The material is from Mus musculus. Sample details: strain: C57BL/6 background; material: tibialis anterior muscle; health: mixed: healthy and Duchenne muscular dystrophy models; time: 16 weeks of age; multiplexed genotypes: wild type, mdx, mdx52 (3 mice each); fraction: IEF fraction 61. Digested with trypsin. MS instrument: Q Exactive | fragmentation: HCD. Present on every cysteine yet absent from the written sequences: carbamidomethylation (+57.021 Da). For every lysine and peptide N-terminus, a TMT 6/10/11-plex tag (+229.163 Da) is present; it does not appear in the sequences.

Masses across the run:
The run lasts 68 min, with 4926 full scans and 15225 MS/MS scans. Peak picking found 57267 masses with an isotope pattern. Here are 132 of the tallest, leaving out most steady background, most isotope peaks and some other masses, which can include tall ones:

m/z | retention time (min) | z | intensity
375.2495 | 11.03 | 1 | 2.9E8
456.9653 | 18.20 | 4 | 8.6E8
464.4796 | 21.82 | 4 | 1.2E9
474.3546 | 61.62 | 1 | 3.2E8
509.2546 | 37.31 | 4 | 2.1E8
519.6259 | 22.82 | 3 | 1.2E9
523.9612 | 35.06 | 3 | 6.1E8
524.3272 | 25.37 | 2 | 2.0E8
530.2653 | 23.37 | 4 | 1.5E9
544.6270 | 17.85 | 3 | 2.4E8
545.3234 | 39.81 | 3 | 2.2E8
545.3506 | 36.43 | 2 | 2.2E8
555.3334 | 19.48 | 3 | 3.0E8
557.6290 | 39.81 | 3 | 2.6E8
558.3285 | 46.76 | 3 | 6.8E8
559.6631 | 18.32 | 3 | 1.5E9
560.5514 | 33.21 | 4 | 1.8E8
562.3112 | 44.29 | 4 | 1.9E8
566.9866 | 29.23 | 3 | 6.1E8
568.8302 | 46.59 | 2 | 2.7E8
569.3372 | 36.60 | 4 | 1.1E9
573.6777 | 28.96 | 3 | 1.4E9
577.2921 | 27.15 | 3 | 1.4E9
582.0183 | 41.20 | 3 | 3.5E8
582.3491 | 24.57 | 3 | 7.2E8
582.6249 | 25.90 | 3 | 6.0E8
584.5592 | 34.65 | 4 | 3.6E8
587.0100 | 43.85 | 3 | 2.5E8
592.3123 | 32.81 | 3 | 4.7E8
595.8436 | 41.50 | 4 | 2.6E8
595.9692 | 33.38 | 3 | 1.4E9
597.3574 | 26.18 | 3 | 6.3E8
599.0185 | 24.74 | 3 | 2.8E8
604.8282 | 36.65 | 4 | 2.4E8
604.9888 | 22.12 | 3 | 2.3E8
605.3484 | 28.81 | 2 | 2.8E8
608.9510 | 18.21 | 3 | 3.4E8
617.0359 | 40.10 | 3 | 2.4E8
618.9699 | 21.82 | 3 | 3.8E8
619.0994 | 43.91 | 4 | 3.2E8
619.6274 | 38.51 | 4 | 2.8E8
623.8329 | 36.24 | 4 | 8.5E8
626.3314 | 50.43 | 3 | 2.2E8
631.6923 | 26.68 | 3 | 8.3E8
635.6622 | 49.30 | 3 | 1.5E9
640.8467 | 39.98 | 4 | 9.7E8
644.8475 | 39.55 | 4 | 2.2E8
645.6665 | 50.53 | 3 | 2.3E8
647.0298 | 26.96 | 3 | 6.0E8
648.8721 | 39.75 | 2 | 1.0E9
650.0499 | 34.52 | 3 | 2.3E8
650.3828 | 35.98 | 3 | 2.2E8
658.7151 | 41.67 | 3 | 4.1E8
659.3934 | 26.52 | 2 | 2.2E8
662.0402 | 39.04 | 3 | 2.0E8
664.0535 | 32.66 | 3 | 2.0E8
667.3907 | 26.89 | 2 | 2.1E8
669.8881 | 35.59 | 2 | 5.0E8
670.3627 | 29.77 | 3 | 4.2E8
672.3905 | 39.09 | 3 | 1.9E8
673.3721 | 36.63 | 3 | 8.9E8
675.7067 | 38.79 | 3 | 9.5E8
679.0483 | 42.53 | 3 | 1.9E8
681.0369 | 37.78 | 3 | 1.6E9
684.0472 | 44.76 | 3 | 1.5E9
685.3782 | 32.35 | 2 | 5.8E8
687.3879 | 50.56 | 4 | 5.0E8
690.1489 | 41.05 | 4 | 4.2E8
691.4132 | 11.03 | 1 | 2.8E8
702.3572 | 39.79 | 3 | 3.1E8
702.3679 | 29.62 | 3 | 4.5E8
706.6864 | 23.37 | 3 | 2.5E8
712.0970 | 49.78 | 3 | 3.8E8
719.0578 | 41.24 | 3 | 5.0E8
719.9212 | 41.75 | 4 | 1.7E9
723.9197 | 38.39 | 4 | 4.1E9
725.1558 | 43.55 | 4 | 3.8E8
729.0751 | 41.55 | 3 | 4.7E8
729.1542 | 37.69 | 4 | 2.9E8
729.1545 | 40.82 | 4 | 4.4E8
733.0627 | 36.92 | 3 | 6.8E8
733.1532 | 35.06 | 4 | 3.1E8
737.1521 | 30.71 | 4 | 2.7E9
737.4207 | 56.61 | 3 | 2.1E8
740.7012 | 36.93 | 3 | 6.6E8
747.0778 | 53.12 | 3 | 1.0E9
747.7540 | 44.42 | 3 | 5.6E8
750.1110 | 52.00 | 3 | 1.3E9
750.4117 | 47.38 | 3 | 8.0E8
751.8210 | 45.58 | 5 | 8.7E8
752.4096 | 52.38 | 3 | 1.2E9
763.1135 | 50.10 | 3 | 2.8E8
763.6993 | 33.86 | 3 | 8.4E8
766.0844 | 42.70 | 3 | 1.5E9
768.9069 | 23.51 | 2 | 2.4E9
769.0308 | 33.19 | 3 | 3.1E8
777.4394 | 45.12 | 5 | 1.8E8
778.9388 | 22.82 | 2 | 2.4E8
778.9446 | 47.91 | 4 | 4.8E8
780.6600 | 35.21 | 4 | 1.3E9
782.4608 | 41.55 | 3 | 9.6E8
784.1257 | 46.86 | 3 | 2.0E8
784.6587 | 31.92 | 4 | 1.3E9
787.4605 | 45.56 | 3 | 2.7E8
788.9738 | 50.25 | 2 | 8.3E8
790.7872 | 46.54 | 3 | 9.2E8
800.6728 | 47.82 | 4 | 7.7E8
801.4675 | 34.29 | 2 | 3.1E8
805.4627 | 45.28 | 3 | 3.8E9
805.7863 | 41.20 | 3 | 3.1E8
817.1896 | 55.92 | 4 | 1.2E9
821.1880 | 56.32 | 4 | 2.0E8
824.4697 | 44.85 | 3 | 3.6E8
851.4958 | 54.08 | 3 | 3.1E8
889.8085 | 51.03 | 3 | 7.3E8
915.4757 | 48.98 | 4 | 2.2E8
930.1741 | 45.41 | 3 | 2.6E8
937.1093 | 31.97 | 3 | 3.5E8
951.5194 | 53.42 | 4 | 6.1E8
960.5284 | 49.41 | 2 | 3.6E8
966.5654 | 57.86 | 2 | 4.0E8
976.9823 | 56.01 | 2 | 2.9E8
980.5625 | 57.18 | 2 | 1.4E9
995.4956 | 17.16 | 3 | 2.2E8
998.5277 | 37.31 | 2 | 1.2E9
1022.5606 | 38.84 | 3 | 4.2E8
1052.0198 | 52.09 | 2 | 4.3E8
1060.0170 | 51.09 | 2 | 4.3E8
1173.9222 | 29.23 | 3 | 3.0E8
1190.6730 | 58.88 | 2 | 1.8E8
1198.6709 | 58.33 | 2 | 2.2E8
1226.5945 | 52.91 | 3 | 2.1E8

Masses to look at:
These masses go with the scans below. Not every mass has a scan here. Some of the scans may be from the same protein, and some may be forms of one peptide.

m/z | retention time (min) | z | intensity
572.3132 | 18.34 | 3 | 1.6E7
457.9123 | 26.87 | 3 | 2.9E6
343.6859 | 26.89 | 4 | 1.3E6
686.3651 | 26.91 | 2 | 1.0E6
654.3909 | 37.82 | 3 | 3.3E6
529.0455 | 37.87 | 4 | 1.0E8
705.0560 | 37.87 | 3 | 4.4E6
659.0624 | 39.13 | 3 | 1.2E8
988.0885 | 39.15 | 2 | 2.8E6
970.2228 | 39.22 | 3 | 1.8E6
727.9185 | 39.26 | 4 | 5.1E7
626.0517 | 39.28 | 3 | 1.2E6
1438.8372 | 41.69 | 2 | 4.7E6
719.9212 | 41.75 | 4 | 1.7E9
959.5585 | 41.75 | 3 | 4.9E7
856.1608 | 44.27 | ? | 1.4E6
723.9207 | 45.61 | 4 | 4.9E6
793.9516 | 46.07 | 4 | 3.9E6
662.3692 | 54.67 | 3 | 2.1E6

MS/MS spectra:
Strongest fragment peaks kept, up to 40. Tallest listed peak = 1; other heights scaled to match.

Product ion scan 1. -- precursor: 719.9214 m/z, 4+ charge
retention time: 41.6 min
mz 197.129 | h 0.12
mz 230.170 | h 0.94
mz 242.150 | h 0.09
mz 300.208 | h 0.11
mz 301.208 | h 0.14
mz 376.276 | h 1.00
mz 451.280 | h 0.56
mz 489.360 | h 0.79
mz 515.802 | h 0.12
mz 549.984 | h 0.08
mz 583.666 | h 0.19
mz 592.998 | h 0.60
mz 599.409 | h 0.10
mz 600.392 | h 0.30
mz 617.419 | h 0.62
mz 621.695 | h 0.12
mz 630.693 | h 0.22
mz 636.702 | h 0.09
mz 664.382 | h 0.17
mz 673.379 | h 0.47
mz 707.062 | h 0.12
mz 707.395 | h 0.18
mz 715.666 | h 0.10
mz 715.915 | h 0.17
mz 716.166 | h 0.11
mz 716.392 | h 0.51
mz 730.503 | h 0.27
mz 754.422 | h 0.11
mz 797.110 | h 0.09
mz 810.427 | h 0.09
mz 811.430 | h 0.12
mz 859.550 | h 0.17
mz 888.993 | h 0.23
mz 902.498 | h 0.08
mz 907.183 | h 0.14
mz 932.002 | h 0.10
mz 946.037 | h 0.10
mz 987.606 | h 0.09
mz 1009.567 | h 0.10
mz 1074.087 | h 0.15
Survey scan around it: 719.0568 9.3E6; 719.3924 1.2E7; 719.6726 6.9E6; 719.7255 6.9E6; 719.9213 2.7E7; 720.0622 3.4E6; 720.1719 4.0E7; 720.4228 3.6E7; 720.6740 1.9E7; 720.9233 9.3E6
Candidate: AQKDEEKMEIQEIQLK (confidence 0.99)
Peaks accounted for:
- 230.170: whole tag
- 242.150: int IQ
- 301.208: b1+
- 376.276: y1+
- 451.280: b4++
- 489.360: y2+
- 515.802: b5++
- 549.984: b8+++
- 592.998: b9+++
- 599.409: y3-H2O+
- 600.392: y3-NH3+
- 617.419: y3+
- 630.693: b10+++
- 673.379: b11+++
- 715.666: precursor-NH3++++
- 715.915: precursor-NH3++++ isotope
- 716.166: precursor-NH3++++ 2nd isotope
- 716.392: b12+++
- 730.503: y4+
- 859.550: y5+
- 888.993: b9++
- 987.606: y6+
- 1009.567: b11++
- 1074.087: b12++

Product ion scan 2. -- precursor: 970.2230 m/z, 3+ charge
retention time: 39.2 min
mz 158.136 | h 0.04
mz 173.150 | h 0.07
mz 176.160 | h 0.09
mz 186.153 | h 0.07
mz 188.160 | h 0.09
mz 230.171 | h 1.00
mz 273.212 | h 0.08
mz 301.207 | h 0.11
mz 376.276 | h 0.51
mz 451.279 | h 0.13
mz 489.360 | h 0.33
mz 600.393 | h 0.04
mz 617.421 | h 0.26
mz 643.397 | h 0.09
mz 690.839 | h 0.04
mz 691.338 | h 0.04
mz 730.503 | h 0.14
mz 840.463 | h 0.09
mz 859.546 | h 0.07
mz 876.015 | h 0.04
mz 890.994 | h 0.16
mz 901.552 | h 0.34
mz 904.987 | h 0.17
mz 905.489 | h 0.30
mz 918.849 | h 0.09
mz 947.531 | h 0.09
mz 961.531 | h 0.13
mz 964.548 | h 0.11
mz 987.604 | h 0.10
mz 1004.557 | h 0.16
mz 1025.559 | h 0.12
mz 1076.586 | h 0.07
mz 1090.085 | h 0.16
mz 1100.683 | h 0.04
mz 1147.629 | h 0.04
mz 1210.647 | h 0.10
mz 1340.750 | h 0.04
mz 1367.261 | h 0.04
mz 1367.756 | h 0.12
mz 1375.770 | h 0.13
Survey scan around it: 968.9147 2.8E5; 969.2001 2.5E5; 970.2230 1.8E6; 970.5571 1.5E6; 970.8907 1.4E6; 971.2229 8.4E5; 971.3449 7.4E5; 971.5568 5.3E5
Against scan 1, this peptide measures about 31.99 Da heavier. The peaks in common include that scan's b1+, b4++, y1+, y2+, y3+, y4+, y5+ and y6+. Moved by the same mass, divided by the ion's charge: scan 1's b9++ to 904.987, b11++ to 1025.559, b12++ to 1090.085.
Candidate: AQKDEEKM[Dioxidation]EIQEIQLK (confidence 0.85)
Peaks accounted for:
- 230.171: whole tag
- 273.212: a1+
- 301.207: b1+
- 376.276: y1+
- 451.279: b4++
- 489.360: y2+
- 600.393: y3-NH3+
- 617.421: y3+
- 730.503: y4+
- 840.463: b8++
- 859.546: y5+
- 901.552: b4+
- 904.987: b9++
- 905.489: b9++ isotope
- 961.531: b10++
- 964.548: precursor-NH3+++
- 987.604: y6+
- 1004.557: y12++
- 1025.559: b11++
- 1090.085: b12++
- 1100.683: y7+
- 1210.647: b14++

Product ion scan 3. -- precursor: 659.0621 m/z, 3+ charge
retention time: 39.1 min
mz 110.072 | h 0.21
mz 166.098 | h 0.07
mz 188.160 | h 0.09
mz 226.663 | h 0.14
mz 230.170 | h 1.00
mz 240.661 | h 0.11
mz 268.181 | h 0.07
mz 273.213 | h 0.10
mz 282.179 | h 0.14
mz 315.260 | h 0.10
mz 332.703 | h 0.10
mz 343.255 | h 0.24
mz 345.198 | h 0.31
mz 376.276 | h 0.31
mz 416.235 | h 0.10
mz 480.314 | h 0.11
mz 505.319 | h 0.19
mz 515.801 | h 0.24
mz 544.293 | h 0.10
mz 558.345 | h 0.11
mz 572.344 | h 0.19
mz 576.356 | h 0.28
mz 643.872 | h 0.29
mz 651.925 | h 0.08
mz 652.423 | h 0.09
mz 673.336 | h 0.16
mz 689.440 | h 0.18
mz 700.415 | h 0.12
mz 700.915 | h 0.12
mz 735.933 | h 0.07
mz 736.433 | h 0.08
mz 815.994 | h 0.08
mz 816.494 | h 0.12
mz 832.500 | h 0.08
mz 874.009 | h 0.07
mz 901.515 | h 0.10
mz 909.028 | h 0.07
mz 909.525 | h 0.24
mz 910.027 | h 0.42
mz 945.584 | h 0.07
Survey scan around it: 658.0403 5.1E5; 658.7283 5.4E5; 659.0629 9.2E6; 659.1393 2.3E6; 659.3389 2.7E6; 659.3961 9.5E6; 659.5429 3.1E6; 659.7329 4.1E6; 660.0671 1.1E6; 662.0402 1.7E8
Candidate: DAQEKLE[Methyl]LAEK (confidence 0.90)
Peaks accounted for:
- 230.170: whole tag
- 345.198: b1+
- 376.276: y1+
- 416.235: b2+
- 505.319: y2+
- 515.801: b5++
- 544.293: b3+
- 558.345: y3-H2O+
- 572.344: b6++
- 576.356: y3+
- 643.872: b7++
- 651.925: y7++
- 652.423: y7++ isotope
- 673.336: b4+
- 689.440: y4+
- 700.415: b8++
- 700.915: b8++ isotope
- 735.933: b9++
- 736.433: b9++ isotope
- 815.994: y10++
- 816.494: y10++ isotope
- 832.500: y5+
- 945.584: y6+

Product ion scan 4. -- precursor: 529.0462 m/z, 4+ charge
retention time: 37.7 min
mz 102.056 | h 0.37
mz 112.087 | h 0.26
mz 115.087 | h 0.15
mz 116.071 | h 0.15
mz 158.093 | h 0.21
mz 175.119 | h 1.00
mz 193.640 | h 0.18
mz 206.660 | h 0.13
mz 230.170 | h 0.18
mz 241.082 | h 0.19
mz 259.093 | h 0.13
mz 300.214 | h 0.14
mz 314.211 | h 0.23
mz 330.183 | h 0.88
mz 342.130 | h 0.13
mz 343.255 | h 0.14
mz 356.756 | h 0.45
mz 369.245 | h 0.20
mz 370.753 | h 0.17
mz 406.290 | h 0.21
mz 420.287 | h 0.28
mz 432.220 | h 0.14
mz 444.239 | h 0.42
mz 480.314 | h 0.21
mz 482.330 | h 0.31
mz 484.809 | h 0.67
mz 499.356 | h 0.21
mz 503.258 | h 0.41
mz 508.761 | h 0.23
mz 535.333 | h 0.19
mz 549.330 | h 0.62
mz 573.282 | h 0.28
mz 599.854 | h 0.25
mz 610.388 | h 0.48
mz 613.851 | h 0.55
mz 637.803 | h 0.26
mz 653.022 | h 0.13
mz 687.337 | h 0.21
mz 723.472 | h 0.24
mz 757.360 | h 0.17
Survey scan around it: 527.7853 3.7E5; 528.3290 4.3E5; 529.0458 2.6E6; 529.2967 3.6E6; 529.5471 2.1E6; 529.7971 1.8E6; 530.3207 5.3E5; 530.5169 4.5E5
Candidate: RIQLVEEELDRAQER (confidence 0.99)
Peaks accounted for:
- 102.056: Imm-E
- 112.087: Imm-R-NH3
- 158.093: y1-NH3+
- 175.119: y1+
- 193.640: b1++
- 230.170: whole tag
- 241.082: int EE-H2O
- 259.093: int EE
- 314.211: b3++
- 330.183: y5++
- 370.753: b4++
- 420.287: b5++
- 432.220: y3+
- 444.239: y7++
- 482.330: b2-NH3+
- 484.809: b6++
- 499.356: b2+
- 503.258: y4+
- 508.761: y8++
- 549.330: b7++
- 573.282: y9++
- 610.388: b3-NH3+
- 613.851: b8++
- 637.803: y10++
- 687.337: y11++
- 723.472: b4-NH3+
- 757.360: y6-NH3+

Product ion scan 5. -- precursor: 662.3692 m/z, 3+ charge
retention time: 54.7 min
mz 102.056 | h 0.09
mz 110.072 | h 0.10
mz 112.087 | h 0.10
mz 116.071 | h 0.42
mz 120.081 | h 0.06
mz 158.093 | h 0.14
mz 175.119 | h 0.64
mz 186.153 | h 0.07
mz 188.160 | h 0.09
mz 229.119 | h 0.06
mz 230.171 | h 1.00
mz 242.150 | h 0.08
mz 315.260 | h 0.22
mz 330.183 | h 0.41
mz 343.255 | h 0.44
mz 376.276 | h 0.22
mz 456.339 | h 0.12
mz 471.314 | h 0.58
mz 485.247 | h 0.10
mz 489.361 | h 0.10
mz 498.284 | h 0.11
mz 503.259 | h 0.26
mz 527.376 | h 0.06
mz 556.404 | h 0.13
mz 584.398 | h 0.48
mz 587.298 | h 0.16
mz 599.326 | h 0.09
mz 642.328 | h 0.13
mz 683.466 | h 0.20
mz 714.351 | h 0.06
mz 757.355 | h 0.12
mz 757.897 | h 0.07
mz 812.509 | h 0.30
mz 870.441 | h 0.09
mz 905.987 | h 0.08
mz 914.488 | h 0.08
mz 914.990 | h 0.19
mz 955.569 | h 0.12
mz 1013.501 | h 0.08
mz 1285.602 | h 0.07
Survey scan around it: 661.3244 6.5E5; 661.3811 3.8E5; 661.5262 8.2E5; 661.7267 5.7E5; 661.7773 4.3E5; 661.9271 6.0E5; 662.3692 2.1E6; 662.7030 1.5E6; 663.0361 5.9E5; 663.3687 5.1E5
Compared with scan 4, this peptide measures about 128.07 Da lighter. Recurring here: that scan's y1+, y4+ and y5++.
Candidate: IQLVEE[Methyl]E[Methyl]LDRAQER (confidence 0.90)
Peaks accounted for:
- 102.056: Imm-E
- 112.087: Imm-R-NH3
- 158.093: y1-NH3+
- 175.119: y1+
- 229.119: int VE
- 230.171: whole tag
- 242.150: int QL
- 315.260: a1+
- 330.183: y5++
- 343.255: b1+
- 471.314: b2+
- 485.247: y4-H2O+
- 503.259: y4+
- 556.404: a3+
- 584.398: b3+
- 587.298: y9++
- 642.328: y5-NH3+
- 683.466: b4+
- 757.355: y6-NH3+
- 757.897: y12++
- 812.509: b5+
- 870.441: y7-NH3+
- 905.987: b13++
- 955.569: b6+
- 1013.501: y8-NH3+
- 1285.602: y10-NH3+

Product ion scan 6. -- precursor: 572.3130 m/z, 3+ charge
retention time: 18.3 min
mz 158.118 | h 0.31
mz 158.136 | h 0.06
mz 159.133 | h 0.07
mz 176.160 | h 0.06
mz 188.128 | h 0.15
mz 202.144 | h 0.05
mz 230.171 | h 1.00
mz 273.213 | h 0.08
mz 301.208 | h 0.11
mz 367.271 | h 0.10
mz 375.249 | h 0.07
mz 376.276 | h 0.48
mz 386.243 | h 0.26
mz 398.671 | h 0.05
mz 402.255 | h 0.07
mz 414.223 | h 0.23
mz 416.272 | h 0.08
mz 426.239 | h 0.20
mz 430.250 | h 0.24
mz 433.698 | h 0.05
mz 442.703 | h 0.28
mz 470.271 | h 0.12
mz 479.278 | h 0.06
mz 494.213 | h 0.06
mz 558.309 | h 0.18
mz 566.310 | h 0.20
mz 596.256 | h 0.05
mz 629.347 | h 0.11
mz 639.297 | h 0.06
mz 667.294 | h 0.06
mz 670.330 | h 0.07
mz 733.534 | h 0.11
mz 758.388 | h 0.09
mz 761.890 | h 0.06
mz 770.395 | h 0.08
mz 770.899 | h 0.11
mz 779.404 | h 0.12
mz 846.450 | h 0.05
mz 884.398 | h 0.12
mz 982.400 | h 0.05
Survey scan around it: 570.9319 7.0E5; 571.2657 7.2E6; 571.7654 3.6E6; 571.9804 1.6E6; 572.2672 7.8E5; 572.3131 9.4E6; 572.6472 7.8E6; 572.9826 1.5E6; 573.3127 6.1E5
Candidate: no reliable match

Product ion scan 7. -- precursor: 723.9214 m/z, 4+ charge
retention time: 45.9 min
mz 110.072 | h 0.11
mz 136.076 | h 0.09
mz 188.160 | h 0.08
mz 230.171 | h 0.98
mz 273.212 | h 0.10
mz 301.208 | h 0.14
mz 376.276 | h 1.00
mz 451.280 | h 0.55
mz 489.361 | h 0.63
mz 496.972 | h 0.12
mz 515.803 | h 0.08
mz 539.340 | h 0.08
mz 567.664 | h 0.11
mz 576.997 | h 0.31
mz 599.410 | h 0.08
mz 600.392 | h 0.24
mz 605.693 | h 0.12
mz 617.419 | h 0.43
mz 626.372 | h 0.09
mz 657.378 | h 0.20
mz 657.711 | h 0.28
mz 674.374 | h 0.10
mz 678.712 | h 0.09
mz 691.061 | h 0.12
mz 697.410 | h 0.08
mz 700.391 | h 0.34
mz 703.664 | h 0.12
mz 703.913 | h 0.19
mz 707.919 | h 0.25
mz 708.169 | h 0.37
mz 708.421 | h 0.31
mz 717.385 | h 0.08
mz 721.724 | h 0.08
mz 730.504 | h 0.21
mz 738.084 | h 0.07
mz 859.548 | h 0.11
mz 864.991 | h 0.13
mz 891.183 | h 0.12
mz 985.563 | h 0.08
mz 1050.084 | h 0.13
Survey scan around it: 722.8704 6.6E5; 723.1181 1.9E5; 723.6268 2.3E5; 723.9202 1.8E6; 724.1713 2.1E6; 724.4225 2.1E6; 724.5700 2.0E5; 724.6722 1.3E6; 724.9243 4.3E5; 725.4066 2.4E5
Relative to scan 1, this peptide measures about 16.00 Da heavier. Shared peaks include that scan's b1+, b4++, b5++, y1+, y2+, y3+, y4+ and y5+. Shifted by that mass, divided by the ion's charge: scan 1's b11+++ to 678.712, b12+++ to 721.724.
Candidate: AQKDEEKM[Oxidation]EIQEIQLK (confidence 0.99)
Peaks accounted for:
- 230.171: whole tag
- 273.212: a1+
- 301.208: b1+
- 376.276: y1+
- 451.280: b4++
- 489.361: y2+
- 515.803: b5++
- 599.410: y3-H2O+
- 600.392: y3-NH3+
- 617.419: y3+
- 678.712: b11+++
- 707.919: precursor-CH4SO++++
- 708.169: precursor-CH4SO++++ isotope
- 708.421: precursor-CH4SO++++ 2nd isotope
- 721.724: b12+++
- 730.504: y4+
- 859.548: y5+

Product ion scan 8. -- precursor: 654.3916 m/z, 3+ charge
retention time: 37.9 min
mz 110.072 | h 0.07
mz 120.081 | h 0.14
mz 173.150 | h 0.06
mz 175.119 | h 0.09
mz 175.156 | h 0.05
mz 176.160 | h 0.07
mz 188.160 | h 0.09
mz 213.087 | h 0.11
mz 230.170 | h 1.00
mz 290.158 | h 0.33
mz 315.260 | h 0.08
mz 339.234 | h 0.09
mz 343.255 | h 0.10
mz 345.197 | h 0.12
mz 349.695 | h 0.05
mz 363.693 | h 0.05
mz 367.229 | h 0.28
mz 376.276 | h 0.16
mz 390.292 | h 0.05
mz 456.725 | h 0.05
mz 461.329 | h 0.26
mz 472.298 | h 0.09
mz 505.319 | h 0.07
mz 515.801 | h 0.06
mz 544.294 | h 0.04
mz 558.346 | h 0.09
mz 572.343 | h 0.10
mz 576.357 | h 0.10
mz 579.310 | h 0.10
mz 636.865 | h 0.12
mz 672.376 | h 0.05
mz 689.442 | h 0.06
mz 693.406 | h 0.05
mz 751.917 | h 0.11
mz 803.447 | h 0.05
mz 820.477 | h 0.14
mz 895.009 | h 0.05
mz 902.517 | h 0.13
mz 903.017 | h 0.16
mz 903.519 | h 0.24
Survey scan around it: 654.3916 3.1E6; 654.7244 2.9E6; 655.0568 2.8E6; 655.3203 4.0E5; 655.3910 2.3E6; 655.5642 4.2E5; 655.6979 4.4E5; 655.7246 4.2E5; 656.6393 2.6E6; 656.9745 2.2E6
Relative to scan 3, the neutral mass is about 14.01 Da lighter. Recurring here: that scan's b1+, b3+, b5++, b6++, y1+, y2+, y3+ and y4+. Shifted by that mass, divided by the ion's charge: scan 3's b7++ to 636.865, b8++ to 693.406.
Candidate: DAQEKLELAEK (confidence 0.99)
Peaks accounted for:
- 230.170: whole tag
- 345.197: b1+
- 376.276: y1+
- 505.319: y2+
- 515.801: b5++
- 544.294: b3+
- 558.346: y3-H2O+
- 572.343: b6++
- 576.357: y3+
- 636.865: b7++
- 689.442: y4+
- 693.406: b8++

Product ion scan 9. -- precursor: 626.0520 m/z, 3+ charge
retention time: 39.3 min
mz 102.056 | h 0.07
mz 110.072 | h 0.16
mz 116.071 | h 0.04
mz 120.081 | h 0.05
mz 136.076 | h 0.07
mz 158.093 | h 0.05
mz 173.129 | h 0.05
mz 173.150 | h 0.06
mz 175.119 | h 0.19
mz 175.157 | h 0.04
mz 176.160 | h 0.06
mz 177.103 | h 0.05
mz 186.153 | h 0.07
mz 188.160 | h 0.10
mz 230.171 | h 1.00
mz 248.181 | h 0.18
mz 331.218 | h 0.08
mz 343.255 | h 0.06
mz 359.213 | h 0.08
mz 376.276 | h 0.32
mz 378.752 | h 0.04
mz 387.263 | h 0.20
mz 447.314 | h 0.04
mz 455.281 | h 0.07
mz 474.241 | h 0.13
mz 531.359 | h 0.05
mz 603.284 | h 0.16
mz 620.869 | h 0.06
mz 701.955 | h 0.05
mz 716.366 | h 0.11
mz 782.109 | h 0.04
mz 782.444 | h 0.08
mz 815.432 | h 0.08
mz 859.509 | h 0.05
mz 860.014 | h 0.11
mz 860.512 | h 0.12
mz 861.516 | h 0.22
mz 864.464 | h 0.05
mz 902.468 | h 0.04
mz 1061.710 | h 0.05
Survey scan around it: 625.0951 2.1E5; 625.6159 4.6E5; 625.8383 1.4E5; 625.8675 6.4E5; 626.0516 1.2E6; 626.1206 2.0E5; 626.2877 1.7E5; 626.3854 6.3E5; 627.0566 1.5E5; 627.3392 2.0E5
Candidate: EDELVSLQKK (confidence 0.99)
Peaks accounted for:
- 102.056: Imm-E
- 230.171: whole tag
- 331.218: a1+
- 359.213: b1+
- 376.276: y1+
- 474.241: b2+
- 531.359: y5++
- 603.284: b3+
- 701.955: y8++
- 716.366: b4+
- 815.432: b5+
- 902.468: b6+
- 1061.710: y5+

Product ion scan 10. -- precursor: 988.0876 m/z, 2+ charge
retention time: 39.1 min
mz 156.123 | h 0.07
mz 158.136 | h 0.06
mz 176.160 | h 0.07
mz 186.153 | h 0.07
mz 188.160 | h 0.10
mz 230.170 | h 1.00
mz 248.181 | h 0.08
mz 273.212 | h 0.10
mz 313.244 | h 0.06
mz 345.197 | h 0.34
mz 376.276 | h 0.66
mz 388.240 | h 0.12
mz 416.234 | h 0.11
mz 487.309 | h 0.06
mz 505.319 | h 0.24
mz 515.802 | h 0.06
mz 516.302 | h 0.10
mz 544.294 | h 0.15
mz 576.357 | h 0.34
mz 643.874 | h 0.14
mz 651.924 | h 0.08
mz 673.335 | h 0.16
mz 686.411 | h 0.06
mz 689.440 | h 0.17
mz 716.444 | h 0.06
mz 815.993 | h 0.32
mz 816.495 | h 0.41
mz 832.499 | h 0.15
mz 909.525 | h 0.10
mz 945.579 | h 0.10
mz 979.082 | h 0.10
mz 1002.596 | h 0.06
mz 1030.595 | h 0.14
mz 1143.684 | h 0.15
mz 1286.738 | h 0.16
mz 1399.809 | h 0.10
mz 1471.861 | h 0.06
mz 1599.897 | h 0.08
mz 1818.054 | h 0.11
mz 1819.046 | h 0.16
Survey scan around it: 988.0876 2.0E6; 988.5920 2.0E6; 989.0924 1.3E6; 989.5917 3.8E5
The same neutral mass as scan 3, at another charge and at about the same time. Shared peaks include scan 3's y1+, y2+, y3+, y4+, y5+, y6+, y7++ and y10++.
Candidate: DAQEKLE[Methyl]LAEK (confidence 0.90)
Peaks accounted for:
- 230.170: whole tag
- 345.197: b1+
- 376.276: y1+
- 388.240: a2+
- 416.234: b2+
- 487.309: y2-H2O+
- 505.319: y2+
- 515.802: b5++
- 516.302: a3+
- 544.294: b3+
- 576.357: y3+
- 643.874: b7++
- 651.924: y7++
- 673.335: b4+
- 689.440: y4+
- 716.444: y8++
- 815.993: y10++
- 816.495: y10++ isotope
- 832.499: y5+
- 945.579: y6+
- 979.082: precursor-H2O++
- 1002.596: a5+
- 1030.595: b5+
- 1143.684: b6+
- 1286.738: b7+
- 1399.809: b8+
- 1599.897: b10+

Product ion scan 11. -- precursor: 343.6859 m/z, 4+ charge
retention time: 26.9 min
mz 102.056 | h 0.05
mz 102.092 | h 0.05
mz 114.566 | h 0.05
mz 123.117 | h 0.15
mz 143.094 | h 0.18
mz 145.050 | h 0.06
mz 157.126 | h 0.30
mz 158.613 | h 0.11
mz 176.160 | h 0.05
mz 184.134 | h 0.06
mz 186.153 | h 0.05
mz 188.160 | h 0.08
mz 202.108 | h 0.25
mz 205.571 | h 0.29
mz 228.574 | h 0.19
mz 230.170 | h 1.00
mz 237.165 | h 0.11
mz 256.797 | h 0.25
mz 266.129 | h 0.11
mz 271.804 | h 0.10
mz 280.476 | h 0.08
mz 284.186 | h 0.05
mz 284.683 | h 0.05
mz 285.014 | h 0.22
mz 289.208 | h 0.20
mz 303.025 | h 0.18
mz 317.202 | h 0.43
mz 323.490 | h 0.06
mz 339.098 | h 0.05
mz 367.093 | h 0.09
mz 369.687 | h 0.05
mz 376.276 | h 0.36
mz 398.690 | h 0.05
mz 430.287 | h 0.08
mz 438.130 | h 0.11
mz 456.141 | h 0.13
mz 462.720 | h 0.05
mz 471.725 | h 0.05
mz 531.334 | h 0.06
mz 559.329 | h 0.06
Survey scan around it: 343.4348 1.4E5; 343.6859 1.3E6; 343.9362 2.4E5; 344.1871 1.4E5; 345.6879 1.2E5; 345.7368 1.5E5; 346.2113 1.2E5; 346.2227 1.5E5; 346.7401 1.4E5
Candidate: SLEAQAEK and a calcium ion in place of two protons (+37.947 Da), position not fixed by the fragments (confidence 0.90)
Peaks accounted for:
- 102.056: Imm-E
- 230.170: whole tag
- 289.208: a1+
- 317.202: b1+
- 367.093: int QAE[Cation:Ca]
- 376.276: y1+
- 398.690: y5-NH3++
- 430.287: b2+
- 438.130: int AQAE[Cation:Ca]
- 462.720: y6-H2O++
- 471.725: y6++
- 531.334: a3+
- 559.329: b3+

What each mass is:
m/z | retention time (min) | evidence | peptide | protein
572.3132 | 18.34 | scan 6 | unknown | -
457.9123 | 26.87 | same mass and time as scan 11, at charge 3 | SLEAQAEK + a calcium ion in place of two protons (+37.947 Da) (site open) | Tpm1 (or a close relative)
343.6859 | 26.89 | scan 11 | SLEAQAEK and a calcium ion in place of two protons (+37.947 Da), position not fixed by the fragments | Tpm1 (or a close relative)
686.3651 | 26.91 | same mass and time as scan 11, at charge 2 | SLEAQAEK and a calcium ion in place of two protons (+37.947 Da), position not fixed by the fragments | Tpm1 (or a close relative)
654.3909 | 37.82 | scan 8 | DAQEKLELAEK | Tpm1 (or a close relative)
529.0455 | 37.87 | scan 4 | RIQLVEEELDRAQER | Tpm1 (or a close relative)
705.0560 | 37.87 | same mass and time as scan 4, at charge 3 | RIQLVEEELDRAQER | Tpm1 (or a close relative)
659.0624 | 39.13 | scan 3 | DAQEKLE[Methyl]LAEK | Tpm1 (or a close relative)
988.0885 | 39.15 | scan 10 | DAQEKLE[Methyl]LAEK | Tpm1 (or a close relative)
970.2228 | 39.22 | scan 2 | AQKDEEKM[Dioxidation]EIQEIQLK | Tpm1
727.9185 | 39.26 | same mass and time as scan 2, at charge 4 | AQKDEEKM[Dioxidation]EIQEIQLK | Tpm1
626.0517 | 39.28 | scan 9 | EDELVSLQKK | Tpm1
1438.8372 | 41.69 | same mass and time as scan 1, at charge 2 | AQKDEEKMEIQEIQLK | Tpm1
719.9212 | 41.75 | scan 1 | AQKDEEKMEIQEIQLK | Tpm1
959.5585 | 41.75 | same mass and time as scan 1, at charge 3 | AQKDEEKMEIQEIQLK | Tpm1
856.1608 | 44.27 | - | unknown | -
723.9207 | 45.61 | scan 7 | AQKDEEKM[Oxidation]EIQEIQLK | Tpm1
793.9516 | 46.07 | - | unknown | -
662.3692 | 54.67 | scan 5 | IQLVEE[Methyl]E[Methyl]LDRAQER | Tpm1 (or a close relative)

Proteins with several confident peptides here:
- Scans 1, 2, 3, 4, 5, 7, 8, 9, 10 and 11: 6 peptides of Tropomyosin alpha-1 chain (Tpm1, P58771). These scans cover residues 40-49, 66-76, 91-105, 134-149 and 206-213 of its 284 residues. 4 of the peptides could also come from a close relative.